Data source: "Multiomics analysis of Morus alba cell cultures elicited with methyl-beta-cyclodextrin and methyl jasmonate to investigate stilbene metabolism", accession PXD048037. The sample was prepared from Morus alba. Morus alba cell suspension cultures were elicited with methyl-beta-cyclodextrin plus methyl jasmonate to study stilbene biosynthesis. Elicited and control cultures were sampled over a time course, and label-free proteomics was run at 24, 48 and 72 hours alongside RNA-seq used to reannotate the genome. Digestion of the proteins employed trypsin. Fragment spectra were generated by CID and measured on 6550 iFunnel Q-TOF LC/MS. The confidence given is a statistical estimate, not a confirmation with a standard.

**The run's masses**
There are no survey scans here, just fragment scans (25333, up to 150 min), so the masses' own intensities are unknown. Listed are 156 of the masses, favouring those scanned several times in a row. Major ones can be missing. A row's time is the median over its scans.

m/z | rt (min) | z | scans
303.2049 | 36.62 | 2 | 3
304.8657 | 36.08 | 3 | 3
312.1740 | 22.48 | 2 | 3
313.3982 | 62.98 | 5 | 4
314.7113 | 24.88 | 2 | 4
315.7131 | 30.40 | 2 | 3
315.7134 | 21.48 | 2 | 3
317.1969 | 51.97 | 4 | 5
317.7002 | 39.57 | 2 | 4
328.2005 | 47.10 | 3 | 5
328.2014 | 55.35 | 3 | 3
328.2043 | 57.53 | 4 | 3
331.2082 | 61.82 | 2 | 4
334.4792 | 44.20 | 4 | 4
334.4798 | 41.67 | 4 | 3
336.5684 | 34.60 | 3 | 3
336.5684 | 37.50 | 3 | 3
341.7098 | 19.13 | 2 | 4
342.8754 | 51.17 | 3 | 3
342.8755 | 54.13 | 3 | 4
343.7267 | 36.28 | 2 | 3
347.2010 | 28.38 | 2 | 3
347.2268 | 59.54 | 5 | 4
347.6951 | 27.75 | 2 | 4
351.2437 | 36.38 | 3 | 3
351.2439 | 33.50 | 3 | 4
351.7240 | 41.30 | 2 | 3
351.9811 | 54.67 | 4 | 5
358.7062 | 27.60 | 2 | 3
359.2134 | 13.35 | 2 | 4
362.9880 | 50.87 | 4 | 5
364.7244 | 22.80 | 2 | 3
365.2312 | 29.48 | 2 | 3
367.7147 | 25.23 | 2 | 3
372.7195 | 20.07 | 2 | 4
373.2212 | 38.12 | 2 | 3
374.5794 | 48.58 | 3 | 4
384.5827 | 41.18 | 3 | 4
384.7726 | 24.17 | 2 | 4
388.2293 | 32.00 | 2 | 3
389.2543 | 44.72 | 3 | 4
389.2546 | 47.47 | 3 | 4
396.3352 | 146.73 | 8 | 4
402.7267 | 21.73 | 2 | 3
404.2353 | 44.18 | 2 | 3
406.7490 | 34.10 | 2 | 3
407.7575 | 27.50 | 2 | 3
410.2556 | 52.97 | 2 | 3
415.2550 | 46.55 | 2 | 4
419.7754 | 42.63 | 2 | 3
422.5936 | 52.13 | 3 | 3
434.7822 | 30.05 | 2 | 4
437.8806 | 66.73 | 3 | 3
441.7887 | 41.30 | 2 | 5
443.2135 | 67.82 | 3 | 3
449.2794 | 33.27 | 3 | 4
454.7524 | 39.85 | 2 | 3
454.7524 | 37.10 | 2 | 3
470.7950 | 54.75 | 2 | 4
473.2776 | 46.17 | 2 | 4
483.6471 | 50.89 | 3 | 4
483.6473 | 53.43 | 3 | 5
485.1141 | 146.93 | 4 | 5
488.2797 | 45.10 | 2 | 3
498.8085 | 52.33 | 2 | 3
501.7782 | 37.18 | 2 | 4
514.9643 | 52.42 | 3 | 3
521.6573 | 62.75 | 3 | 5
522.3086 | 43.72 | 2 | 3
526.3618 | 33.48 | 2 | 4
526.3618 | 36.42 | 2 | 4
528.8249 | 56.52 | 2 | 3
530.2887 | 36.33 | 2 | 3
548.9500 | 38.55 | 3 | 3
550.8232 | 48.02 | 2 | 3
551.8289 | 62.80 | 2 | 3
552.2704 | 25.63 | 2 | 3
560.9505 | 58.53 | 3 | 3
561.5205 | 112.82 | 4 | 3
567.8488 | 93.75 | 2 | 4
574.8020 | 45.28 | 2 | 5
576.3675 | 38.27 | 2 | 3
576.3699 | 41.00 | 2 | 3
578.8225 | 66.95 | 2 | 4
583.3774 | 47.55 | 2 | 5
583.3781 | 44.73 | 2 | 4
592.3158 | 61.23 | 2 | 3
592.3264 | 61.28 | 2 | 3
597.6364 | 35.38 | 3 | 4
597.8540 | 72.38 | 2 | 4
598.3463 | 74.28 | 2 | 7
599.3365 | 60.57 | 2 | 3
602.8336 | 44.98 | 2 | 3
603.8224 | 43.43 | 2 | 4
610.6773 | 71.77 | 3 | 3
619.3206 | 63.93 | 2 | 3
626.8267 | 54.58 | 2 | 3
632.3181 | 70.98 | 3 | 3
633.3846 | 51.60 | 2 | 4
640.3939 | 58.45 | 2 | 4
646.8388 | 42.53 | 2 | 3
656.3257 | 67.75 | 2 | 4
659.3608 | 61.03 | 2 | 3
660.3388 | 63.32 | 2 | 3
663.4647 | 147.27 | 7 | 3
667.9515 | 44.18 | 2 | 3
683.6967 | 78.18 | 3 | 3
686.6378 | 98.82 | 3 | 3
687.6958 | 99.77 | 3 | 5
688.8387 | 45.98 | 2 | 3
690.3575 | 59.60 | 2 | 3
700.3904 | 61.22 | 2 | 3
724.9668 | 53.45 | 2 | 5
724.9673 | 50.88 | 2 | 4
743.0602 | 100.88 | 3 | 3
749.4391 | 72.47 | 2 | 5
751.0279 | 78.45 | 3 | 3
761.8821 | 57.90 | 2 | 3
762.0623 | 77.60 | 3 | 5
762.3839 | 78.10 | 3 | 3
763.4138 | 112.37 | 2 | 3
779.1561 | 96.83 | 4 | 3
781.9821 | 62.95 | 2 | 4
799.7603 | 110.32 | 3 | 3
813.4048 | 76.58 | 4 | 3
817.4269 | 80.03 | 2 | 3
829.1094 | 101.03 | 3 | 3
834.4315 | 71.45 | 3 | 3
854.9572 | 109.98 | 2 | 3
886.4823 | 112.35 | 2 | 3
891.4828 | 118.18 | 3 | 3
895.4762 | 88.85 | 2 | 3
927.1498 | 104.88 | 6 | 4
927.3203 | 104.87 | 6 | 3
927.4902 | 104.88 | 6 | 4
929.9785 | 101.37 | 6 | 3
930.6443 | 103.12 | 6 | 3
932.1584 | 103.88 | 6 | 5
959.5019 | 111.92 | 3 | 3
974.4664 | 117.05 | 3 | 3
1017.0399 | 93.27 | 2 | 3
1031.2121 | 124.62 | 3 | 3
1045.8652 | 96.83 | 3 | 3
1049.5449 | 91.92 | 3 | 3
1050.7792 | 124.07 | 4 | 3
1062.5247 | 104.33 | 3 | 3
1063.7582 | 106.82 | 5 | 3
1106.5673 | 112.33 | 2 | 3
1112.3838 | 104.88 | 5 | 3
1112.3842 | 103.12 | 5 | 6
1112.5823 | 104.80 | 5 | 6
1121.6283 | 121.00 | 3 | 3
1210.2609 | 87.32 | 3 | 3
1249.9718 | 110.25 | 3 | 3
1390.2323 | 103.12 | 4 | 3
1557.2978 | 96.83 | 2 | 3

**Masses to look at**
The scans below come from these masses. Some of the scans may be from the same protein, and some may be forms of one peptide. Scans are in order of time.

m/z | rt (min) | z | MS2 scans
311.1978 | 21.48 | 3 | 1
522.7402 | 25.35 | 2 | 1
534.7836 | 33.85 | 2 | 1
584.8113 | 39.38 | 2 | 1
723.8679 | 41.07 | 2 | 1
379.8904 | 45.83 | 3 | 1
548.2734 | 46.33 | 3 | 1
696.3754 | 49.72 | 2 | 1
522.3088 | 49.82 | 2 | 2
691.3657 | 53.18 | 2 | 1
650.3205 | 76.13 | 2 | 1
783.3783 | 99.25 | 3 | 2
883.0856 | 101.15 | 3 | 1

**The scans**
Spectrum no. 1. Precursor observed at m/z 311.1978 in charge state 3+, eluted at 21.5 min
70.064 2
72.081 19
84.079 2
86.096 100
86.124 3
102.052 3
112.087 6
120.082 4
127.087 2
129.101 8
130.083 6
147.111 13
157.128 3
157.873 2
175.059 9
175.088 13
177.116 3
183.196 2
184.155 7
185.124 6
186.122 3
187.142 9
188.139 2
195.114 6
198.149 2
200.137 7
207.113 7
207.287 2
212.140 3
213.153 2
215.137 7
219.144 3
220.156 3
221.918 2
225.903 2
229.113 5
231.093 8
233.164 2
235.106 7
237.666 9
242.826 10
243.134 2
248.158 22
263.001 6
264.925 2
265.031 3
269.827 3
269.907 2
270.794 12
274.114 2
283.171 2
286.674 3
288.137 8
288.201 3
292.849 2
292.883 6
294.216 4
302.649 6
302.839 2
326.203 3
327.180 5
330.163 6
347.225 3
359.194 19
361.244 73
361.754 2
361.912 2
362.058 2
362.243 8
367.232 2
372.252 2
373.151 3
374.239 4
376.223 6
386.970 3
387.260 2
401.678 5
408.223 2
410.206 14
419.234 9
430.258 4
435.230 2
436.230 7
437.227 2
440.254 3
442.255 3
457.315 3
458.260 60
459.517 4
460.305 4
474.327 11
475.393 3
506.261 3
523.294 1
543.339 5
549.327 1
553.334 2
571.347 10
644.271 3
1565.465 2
Peptide candidates:
#1 KTEVLLTK 95%
Protein: Proteasome subunit beta (L484_017699, W9SWZ3, Morus notabilis)
Peak labels: {"Imm-L/I": 86.096, "y(3)": 361.244, "b(4)": 458.260, "y(2)": 248.158, "b(3)": 359.194, "Imm-V": 72.081, "y(1)": 147.111, "y(4)": 474.327, "b(5)": 571.347, "y(4)++": 237.666, "int LT-CO": 187.142, "y(1)-H2O": 129.101, "int LT": 215.137, "int TEV": 330.163, "b(2)-H2O": 212.140, "b(4)-H2O": 440.254, "Imm-K-NH3": 84.079, "b(5)-H2O": 553.334}

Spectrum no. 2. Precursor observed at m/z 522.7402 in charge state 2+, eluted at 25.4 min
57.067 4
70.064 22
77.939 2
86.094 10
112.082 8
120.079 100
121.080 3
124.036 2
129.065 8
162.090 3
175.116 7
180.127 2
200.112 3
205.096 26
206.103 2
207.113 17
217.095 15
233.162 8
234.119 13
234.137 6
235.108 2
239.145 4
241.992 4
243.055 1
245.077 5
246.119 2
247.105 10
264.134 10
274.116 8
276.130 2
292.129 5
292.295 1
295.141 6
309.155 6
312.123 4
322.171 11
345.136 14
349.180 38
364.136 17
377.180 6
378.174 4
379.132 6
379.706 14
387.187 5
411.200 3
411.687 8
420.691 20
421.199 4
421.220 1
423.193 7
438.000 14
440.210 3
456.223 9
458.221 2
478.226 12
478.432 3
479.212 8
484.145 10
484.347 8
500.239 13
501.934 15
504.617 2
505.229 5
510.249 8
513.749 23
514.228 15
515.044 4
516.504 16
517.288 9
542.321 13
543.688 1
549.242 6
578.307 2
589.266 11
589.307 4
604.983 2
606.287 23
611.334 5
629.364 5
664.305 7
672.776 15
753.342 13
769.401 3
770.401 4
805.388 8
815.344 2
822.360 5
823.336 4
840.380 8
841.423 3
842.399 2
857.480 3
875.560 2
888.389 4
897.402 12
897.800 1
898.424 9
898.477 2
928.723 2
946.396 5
Peptide candidates:
#1 FGSFQESSR 99%
Protein: Proteasome subunit alpha type (L484_009012, W9RHL2, Morus notabilis)
Peak labels: {"Imm-F": 120.079, "y(3)": 349.180, "b(2)": 205.096, "y(5)": 606.287, "y(7)++": 420.691, "p-NH3++": 514.228, "int QES": 345.136, "y(6)": 753.342, "y(4)": 478.226, "y(8)": 897.402, "y(5)-NH3": 589.266, "a(3)": 264.134, "y(7)": 840.380, "b(3)-H2O": 274.116, "y(7)-H2O++": 411.687, "y(1)": 175.116, "b(5)-H2O": 549.242, "y(6)++": 377.180, "y(7)-H2O": 822.360, "b(3)": 292.129, "y(8)-H2O++": 440.210}

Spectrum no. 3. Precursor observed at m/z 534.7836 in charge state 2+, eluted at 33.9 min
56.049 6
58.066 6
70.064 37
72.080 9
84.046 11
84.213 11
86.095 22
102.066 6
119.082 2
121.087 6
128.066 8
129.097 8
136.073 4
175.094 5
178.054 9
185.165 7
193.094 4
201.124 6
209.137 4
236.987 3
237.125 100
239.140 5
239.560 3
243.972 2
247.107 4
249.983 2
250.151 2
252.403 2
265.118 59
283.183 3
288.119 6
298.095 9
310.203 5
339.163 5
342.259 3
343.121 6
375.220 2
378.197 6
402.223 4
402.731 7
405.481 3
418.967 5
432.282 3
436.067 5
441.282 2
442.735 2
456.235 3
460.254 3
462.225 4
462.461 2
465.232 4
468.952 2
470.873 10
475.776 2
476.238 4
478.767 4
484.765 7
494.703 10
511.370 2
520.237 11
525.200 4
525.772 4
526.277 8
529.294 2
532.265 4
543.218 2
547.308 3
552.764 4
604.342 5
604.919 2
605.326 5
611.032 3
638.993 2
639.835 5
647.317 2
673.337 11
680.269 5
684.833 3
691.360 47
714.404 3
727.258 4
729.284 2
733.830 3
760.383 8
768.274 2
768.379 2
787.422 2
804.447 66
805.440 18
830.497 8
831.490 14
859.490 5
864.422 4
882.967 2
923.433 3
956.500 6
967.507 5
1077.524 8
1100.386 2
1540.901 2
Peptide candidates:
#1 TYISGDALTK 99%
Protein: Elongation factor 1-beta 1 (L484_022530, W9R533, Morus notabilis)
Peak labels: {"a(2)": 237.125, "y(8)": 804.447, "b(2)": 265.118, "y(7)": 691.360, "Imm-L/I": 86.095, "p-NH3++": 526.277, "y(8)++": 402.731, "int IS": 201.124, "b(3)": 378.197, "y(9)": 967.507, "b(2)-H2O": 247.107, "b(4)": 465.232, "Imm-Y": 136.073, "p-H2O++": 525.772, "y(5)": 547.308, "y(4)": 432.282, "y(8)-NH3": 787.422, "y(5)-H2O": 529.294}

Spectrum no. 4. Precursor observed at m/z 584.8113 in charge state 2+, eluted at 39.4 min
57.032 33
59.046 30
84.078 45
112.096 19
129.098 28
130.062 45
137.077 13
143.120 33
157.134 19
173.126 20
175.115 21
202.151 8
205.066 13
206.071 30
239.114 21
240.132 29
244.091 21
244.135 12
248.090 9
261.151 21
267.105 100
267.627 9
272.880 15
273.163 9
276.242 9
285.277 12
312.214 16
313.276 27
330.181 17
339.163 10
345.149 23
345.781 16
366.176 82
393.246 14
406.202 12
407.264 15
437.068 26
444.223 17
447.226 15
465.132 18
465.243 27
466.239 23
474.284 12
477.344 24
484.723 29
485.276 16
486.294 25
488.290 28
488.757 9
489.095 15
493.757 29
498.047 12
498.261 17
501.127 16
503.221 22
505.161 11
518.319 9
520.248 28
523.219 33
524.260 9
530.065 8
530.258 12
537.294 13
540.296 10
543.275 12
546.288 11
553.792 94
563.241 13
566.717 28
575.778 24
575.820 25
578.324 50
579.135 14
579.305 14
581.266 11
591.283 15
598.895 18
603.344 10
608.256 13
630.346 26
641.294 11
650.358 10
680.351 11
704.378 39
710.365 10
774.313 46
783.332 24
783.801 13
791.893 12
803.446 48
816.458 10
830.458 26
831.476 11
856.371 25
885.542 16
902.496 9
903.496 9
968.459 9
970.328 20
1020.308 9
Peptide candidates:
#1 (+27.99)-THVVLAC(+57.02)VNK 85%
Protein: Proteasome subunit alpha type (L484_009012, W9RHL2, Morus notabilis)
Peak labels: {"b(2)": 267.105, "b(3)": 366.176, "b(5)": 578.324, "y(7)": 803.446, "Imm-K-NH3": 84.078, "y(6)": 704.378, "y(4)": 520.248, "b(4)": 465.243, "y(4)-NH3": 503.221, "a(2)": 239.114, "y(2)": 261.151, "int VLAC(+57.02)": 444.223, "b(4)-H2O": 447.226, "y(5)": 591.283, "y(8) isotope": 903.496, "y(8)": 902.496}

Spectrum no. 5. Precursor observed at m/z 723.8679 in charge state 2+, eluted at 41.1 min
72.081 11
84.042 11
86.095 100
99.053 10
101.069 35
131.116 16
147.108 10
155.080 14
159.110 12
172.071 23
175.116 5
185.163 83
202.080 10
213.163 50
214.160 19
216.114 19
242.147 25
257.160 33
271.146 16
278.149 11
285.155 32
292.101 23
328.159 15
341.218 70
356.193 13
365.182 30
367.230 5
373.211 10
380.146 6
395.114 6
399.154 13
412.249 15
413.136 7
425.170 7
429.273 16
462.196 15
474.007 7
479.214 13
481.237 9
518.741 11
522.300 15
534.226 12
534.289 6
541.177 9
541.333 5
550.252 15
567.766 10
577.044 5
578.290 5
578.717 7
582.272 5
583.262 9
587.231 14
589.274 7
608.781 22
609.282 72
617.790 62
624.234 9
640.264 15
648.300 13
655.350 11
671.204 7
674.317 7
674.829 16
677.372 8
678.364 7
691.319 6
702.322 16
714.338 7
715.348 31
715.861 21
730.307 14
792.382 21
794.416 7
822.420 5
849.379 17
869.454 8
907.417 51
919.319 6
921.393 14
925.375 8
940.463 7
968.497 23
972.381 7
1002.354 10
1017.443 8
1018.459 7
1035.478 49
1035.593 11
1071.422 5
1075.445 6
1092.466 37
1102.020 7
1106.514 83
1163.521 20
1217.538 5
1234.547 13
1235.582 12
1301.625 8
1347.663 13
Peptide candidates:
#1 VLQAQDDVVNSMK 99%
Protein: V-type proton ATPase subunit E (L484_012086, W9RQ18, Morus notabilis)
Peak labels: {"Imm-L/I": 86.095, "y(10)": 1106.514, "a(2)": 185.163, "y(11)-NH3++": 609.282, "b(3)": 341.218, "y(11)++": 617.790, "y(8)": 907.417, "b(2)": 213.163, "y(9)": 1035.478, "p-NH3++": 715.348, "y(3)": 365.182, "b(9)": 968.497, "y(11)-H2O++": 608.781, "y(7)": 792.382, "y(4)-NH3": 462.196, "b(5)-H2O": 522.300, "b(4)": 412.249, "int QAQ": 328.159, "y(12)": 1347.663, "b(6)": 655.350, "Imm-V": 72.081, "y(2)": 278.149, "int NS": 202.080, "y(6)": 677.372, "y(9)-NH3": 1018.459, "y(5)": 578.290, "y(11)-NH3": 1217.538}

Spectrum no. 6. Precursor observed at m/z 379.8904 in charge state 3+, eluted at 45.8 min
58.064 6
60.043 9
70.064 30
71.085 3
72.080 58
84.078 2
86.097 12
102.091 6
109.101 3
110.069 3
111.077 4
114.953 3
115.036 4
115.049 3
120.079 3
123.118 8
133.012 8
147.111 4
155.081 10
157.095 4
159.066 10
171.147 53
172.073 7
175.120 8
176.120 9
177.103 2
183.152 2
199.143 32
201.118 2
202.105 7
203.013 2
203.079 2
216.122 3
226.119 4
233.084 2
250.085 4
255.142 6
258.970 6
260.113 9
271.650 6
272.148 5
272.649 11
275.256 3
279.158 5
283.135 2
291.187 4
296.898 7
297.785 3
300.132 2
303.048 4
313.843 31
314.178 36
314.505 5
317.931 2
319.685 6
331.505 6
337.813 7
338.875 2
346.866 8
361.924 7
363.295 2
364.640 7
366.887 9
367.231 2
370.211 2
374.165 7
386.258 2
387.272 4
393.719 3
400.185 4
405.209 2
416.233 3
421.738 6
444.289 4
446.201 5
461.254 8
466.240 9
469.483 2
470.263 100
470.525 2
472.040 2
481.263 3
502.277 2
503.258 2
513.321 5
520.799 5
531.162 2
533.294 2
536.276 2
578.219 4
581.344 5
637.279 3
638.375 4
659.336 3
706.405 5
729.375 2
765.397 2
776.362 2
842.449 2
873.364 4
Peptide candidates:
#1 VVPGFGHGVLR 99%
Protein: Citrate synthase (L484_016835, W9QEE8, Morus notabilis)
Peak labels: {"y(9)++": 470.263, "Imm-V": 72.080, "a(2)": 171.147, "y(9)+++ isotope": 314.178, "b(2)": 199.143, "y(9)+++": 313.843, "Imm-P": 70.064, "Imm-L/I": 86.097, "int PG": 155.081, "y(1)": 175.120, "y(10)+++": 346.866, "y(6)++": 319.685, "y(8)++": 421.738, "y(5)": 581.344, "y(4)": 444.289, "y(3)": 387.272, "int GV": 157.095, "y(6)": 638.375, "Imm-H": 110.069, "Imm-F": 120.079, "y(8)": 842.449}

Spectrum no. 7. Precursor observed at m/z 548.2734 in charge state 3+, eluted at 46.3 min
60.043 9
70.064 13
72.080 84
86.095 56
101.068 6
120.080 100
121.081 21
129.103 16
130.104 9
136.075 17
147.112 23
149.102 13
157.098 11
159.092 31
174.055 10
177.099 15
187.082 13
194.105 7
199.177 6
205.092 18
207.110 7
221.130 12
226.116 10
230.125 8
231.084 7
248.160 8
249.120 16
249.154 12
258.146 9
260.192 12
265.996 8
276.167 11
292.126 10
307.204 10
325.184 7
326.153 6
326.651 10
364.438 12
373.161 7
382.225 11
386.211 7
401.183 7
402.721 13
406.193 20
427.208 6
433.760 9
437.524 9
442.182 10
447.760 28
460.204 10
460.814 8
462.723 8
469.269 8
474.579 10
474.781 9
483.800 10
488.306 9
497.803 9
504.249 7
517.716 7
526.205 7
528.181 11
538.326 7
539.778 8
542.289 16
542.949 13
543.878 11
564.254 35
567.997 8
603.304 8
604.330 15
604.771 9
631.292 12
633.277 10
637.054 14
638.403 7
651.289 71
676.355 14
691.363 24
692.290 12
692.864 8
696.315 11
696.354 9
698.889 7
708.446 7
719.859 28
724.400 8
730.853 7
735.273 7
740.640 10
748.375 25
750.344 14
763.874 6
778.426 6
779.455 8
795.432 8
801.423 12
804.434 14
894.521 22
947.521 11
Against scan 2, this peptide measures about 598.33 Da heavier. Shared peaks include that scan's b(3). Moved by the same mass, divided by the ion's charge: scan 2's y(3) to 947.521 (y(8) here), y(6)++ to 676.355 (y(11)++ here), y(7)++ to 719.859 (y(12)++ here).
Peptide candidates:
#1 FGSFQESSREDLIK 99%
Protein: Proteasome subunit alpha type (L484_009012, W9RHL2, Morus notabilis)
Peak labels: {"Imm-F": 120.080, "Imm-L/I": 86.095, "y(12)++": 719.859, "y(13)++": 748.375, "y(1)": 147.112, "y(1)-H2O": 129.103, "a(2)": 177.099, "y(11)++": 676.355, "y(2)": 260.192, "y(8)": 947.521, "b(3)": 292.126, "y(4)": 488.306, "Imm-S": 60.043}

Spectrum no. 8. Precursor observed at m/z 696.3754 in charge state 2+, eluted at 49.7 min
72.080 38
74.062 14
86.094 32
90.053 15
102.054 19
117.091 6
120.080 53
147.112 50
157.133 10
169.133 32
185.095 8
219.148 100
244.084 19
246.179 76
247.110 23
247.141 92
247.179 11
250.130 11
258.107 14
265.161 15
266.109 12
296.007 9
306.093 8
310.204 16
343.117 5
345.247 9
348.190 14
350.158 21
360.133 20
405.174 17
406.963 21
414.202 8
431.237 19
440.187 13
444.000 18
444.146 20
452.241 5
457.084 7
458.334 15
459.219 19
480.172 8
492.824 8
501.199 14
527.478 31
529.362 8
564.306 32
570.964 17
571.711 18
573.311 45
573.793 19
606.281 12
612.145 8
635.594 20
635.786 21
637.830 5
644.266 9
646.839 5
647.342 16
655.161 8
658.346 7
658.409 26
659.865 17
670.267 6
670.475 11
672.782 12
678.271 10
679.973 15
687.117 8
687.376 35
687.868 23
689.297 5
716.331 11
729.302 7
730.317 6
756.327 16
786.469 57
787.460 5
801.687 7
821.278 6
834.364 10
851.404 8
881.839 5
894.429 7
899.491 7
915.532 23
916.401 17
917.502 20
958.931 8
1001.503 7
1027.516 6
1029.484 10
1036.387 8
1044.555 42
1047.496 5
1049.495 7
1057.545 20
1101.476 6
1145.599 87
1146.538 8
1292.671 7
Peptide candidates:
#1 VFTEEQEALVVK 99%
Protein: Non-symbiotic hemoglobin (L484_026969, W9RPJ5, Morus notabilis)
Peak labels: {"a(2)": 219.148, "b(2)": 247.141, "y(10)": 1145.599, "y(2)": 246.179, "y(7)": 786.469, "Imm-F": 120.080, "y(1)": 147.112, "y(10)++": 573.311, "y(9)": 1044.555, "Imm-V": 72.080, "p-H2O++": 687.376, "Imm-L/I": 86.094, "y(10)-H2O++": 564.306, "y(6)": 658.409, "p-NH3++": 687.868, "Imm-E": 102.054, "b(4)-H2O": 459.219, "b(8)-H2O": 916.401, "y(4)": 458.334, "int EQ": 258.107, "b(3)": 348.190, "b(5)": 606.281, "b(6)-H2O": 716.331, "b(9)-H2O": 1029.484, "y(3)": 345.247, "y(5)": 529.362, "y(11)": 1292.671, "y(9)-NH3": 1027.516, "y(11)-H2O++": 637.830, "y(11)++": 646.839, "b(9)": 1047.496}

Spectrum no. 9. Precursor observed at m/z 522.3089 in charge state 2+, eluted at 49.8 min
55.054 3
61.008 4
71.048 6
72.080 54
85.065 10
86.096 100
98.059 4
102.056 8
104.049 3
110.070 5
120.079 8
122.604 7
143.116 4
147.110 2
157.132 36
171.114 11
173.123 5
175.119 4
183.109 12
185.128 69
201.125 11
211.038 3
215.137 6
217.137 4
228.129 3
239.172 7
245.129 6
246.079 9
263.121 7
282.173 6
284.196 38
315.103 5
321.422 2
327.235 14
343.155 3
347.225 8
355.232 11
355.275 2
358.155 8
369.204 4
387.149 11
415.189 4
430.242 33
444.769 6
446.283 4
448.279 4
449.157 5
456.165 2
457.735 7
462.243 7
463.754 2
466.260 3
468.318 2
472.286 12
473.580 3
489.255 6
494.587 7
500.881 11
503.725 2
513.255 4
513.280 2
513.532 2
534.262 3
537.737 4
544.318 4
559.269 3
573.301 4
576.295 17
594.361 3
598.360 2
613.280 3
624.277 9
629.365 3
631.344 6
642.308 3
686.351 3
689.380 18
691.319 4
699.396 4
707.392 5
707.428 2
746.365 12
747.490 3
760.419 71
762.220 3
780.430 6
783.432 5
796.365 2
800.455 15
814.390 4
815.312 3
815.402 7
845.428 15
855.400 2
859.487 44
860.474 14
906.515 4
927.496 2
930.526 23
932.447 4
Peptide candidates:
#1 LAVAINDLSK 99%
Protein: Gamma carbonic anhydrase-like 2 (L484_010119, W9QC98, Morus notabilis)
Peak labels: {"Imm-L/I": 86.096, "y(7)": 760.419, "b(2)": 185.128, "Imm-V": 72.080, "y(8)": 859.487, "b(3)": 284.196, "a(2)": 157.132, "y(8)++": 430.242, "y(9)": 930.526, "y(6)": 689.380, "y(5)": 576.295, "a(4)": 327.235, "b(4)": 355.232, "y(3)": 347.225, "y(5)-NH3": 559.269, "b(5)": 468.318, "y(1)": 147.110}

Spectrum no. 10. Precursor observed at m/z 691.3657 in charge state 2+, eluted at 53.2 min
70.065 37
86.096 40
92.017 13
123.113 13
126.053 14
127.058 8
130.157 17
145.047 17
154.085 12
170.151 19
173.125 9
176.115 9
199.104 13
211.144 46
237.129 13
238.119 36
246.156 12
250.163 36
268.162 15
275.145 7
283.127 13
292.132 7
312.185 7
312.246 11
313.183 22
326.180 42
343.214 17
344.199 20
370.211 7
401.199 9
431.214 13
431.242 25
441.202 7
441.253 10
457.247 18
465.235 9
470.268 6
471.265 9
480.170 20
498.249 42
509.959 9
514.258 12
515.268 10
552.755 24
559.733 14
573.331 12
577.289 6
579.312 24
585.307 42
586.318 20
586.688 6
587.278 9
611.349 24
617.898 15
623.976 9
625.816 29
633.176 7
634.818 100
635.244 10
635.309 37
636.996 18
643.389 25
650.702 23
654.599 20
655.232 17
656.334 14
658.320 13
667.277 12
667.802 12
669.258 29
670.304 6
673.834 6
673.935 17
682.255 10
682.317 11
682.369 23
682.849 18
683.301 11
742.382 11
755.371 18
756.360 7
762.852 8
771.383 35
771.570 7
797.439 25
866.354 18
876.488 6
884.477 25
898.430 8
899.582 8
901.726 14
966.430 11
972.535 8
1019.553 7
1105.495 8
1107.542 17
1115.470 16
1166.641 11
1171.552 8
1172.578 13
Peptide candidates:
#1 IPTGELWAGNPAR 99%
Protein: Gamma carbonic anhydrase-like 2 (L484_010119, W9QC98, Morus notabilis)
Peak labels: {"y(12)++": 634.818, "b(2)": 211.144, "y(6)": 585.307, "b(5)": 498.249, "y(3)-NH3": 326.180, "Imm-L/I": 86.096, "Imm-P": 70.065, "y(7)": 771.383, "y(12)-H2O++": 625.816, "y(8)": 884.477, "b(6)": 611.349, "p-H2O++": 682.369, "p-NH3++": 682.849, "y(4)": 457.247, "y(3)": 343.214, "y(2)": 246.156, "int TGEL": 401.199, "y(11)-H2O++": 577.289}

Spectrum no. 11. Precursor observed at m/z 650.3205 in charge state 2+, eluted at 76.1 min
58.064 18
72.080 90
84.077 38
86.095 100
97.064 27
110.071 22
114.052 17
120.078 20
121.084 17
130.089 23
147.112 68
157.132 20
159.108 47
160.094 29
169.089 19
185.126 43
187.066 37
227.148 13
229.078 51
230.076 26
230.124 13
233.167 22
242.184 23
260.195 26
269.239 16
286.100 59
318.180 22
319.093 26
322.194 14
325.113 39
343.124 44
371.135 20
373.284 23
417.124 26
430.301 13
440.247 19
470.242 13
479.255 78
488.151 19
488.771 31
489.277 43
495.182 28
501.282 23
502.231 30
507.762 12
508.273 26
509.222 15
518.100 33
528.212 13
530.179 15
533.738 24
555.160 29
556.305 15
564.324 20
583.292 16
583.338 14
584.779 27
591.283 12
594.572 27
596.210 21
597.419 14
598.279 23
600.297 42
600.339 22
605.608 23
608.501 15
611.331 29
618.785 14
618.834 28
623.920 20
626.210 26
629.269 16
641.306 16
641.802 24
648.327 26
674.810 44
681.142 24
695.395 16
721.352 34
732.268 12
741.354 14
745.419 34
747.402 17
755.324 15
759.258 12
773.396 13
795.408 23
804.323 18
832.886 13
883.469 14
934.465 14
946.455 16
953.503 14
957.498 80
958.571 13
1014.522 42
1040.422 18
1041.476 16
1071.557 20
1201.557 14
Peptide candidates:
#1 (+42.01)-ADGGPDWEGLLK 90%
Protein: Hsp70-binding protein 1 (L484_009458, W9RWP5, Morus notabilis)
Peak labels: {"Imm-L/I": 86.095, "y(8)": 957.498, "y(8)++": 479.255, "y(1)": 147.112, "b(3)": 286.100, "b(2)": 229.078, "b(4)": 343.124, "y(9)": 1014.522, "b(4)-H2O": 325.113, "y(6)": 745.419, "y(11)-H2O++": 584.779, "int DGG": 230.076, "y(2)": 260.195, "p-NH3++": 641.802, "y(3)": 373.284, "y(1)-NH3": 130.089, "y(2)-H2O": 242.184, "y(10)": 1071.557, "b(10)": 1040.422, "p-H2O++": 641.306, "y(8)-H2O++": 470.242, "y(4)": 430.301, "y(9)++": 507.762}

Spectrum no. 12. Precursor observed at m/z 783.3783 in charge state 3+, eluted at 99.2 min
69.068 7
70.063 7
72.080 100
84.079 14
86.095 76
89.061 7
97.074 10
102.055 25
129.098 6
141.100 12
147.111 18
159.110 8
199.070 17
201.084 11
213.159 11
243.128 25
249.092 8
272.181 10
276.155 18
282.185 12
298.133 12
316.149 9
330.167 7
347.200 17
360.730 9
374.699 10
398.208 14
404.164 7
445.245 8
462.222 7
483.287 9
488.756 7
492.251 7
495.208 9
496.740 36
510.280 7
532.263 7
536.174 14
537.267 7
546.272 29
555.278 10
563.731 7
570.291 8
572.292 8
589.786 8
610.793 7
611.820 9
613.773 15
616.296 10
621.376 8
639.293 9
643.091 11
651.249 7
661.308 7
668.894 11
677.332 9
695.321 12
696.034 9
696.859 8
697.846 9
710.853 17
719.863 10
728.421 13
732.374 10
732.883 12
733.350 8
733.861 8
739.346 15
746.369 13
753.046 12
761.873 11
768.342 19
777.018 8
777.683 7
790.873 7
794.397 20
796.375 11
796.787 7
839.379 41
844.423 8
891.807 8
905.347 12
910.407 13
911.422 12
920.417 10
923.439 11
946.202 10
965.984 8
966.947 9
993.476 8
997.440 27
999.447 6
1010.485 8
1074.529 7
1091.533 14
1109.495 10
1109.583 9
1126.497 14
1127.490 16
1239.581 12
Peptide candidates:
#1 EHDLSLVESVLESAAEEYAEK 99%
Protein: V-type proton ATPase subunit E (L484_012086, W9RQ18, Morus notabilis)
Peak labels: {"Imm-V": 72.080, "Imm-L/I": 86.095, "y(7)": 839.379, "b(9)-H2O++": 496.740, "b(10)-H2O++": 546.272, "y(9)": 997.440, "a(1)": 102.055, "b(7)": 794.397, "y(6)": 768.342, "y(1)": 147.111, "y(2)": 276.155, "b(13)-H2O++": 710.853, "y(10)": 1126.497, "Imm-K-NH3": 84.079, "b(10)-H2O": 1091.533, "b(14)-H2O++": 746.369, "y(8)": 910.407, "y(11)": 1239.581, "b(8)": 923.439, "int LV": 213.159, "b(13)++": 719.863, "b(10)++": 555.278, "b(11)++": 611.820, "int DLS": 316.149, "b(6)-H2O": 677.332, "y(5)": 639.293, "b(9)": 1010.485, "b(8)++": 462.222, "y(4)-H2O": 492.251, "y(3)-NH3": 330.167, "y(12)-NH3++": 661.308}

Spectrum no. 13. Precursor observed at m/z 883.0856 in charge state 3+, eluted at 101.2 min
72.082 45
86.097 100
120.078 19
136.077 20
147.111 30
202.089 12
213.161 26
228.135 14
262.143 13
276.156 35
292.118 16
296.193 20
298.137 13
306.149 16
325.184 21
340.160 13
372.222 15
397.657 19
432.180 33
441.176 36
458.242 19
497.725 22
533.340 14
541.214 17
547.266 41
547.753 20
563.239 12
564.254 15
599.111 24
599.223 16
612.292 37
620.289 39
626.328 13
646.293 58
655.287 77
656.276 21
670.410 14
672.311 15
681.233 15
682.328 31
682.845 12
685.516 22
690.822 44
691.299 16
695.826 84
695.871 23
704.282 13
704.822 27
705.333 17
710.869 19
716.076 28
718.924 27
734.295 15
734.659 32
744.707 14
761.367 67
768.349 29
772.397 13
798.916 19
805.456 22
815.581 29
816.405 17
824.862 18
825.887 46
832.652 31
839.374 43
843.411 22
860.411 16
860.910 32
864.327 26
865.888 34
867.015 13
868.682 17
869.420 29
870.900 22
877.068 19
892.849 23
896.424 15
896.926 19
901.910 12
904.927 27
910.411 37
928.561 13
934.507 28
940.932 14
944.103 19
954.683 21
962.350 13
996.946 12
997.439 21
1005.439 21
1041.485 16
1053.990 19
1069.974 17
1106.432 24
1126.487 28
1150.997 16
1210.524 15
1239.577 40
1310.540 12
Against scan 12, this peptide measures about 299.12 Da heavier. Recurring here: scan 12's y(1), y(2), y(6), y(7), y(8), y(9), y(10) and y(11). Moved by the same mass, divided by the ion's charge: that scan's b(10)++ to 704.822 (b(12)++ here), b(11)++ to 761.367 (b(13)++ here), b(13)++ to 869.420 (b(15)++ here).
Peptide candidates:
#1 C(+39.99)REHDLSLVESVLESAAEEYAEK 70%
Protein: V-type proton ATPase subunit E (L484_012086, W9RQ18, Morus notabilis), if the peptide is right
Peak labels: {"Imm-L/I": 86.097, "b(12)-H2O++": 695.826, "b(11)++": 655.287, "b(13)++": 761.367, "b(11)-H2O++": 646.293, "b(14)++": 825.887, "Imm-V": 72.082, "y(7)": 839.374, "b(9)++": 547.266, "y(11)": 1239.577, "y(11)++": 620.289, "y(8)": 910.411, "b(7)++": 441.176, "y(2)": 276.156, "b(7)-H2O++": 432.180, "b(15)-NH3++": 860.910, "y(1)": 147.111, "b(15)++": 869.420, "y(6)": 768.349, "y(10)": 1126.487, "b(12)++": 704.822, "b(16)++": 904.927, "int LV": 213.161, "b(7)-NH3": 864.327, "b(8)++": 497.725, "y(9)": 997.439, "Imm-Y": 136.077, "b(16)-NH3++ isotope": 896.926, "p-H2O+++": 877.068, "b(15)-H2O++": 860.411, "b(16)-NH3++": 896.424, "b(5)": 681.233}

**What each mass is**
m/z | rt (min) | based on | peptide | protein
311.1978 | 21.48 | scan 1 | KTEVLLTK | Proteasome subunit beta (W9SWZ3)
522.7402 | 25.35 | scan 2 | FGSFQESSR | Proteasome subunit alpha type (W9RHL2)
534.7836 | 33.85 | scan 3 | TYISGDALTK | Elongation factor 1-beta 1 (W9R533)
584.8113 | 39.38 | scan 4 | (+27.99)-THVVLAC(+57.02)VNK | Proteasome subunit alpha type (W9RHL2)
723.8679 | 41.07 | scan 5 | VLQAQDDVVNSMK | V-type proton ATPase subunit E (W9RQ18)
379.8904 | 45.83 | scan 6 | VVPGFGHGVLR | Citrate synthase (W9QEE8)
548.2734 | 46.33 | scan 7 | FGSFQESSREDLIK | Proteasome subunit alpha type (W9RHL2)
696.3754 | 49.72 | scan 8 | VFTEEQEALVVK | Non-symbiotic hemoglobin (W9RPJ5)
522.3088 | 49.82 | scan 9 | LAVAINDLSK | Gamma carbonic anhydrase-like 2 (W9QC98)
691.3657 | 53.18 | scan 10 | IPTGELWAGNPAR | Gamma carbonic anhydrase-like 2 (W9QC98)
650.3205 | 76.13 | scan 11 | (+42.01)-ADGGPDWEGLLK | Hsp70-binding protein 1 (W9RWP5)
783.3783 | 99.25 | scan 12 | EHDLSLVESVLESAAEEYAEK | V-type proton ATPase subunit E (W9RQ18)
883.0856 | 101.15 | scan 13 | C(+39.99)REHDLSLVESVLESAAEEYAEK (uncertain) | V-type proton ATPase subunit E (W9RQ18), if the peptide is right

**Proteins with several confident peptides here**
- Scans 2, 4 and 7: 3 peptides of Proteasome subunit alpha type (L484_009012, W9RHL2, Morus notabilis). These scans cover residues 42-51 and 176-189 of its 286 residues.
- Scans 5 and 12: 2 peptides of V-type proton ATPase subunit E (L484_012086, W9RQ18, Morus notabilis). These scans cover residues 81-93 and 136-156 of its 230 residues. Scan 13 may belong here too.
- Scans 9 and 10: 2 peptides of Gamma carbonic anhydrase-like 2 (L484_010119, W9QC98, Morus notabilis). These scans cover residues 192-204 and 220-229 of its 256 residues.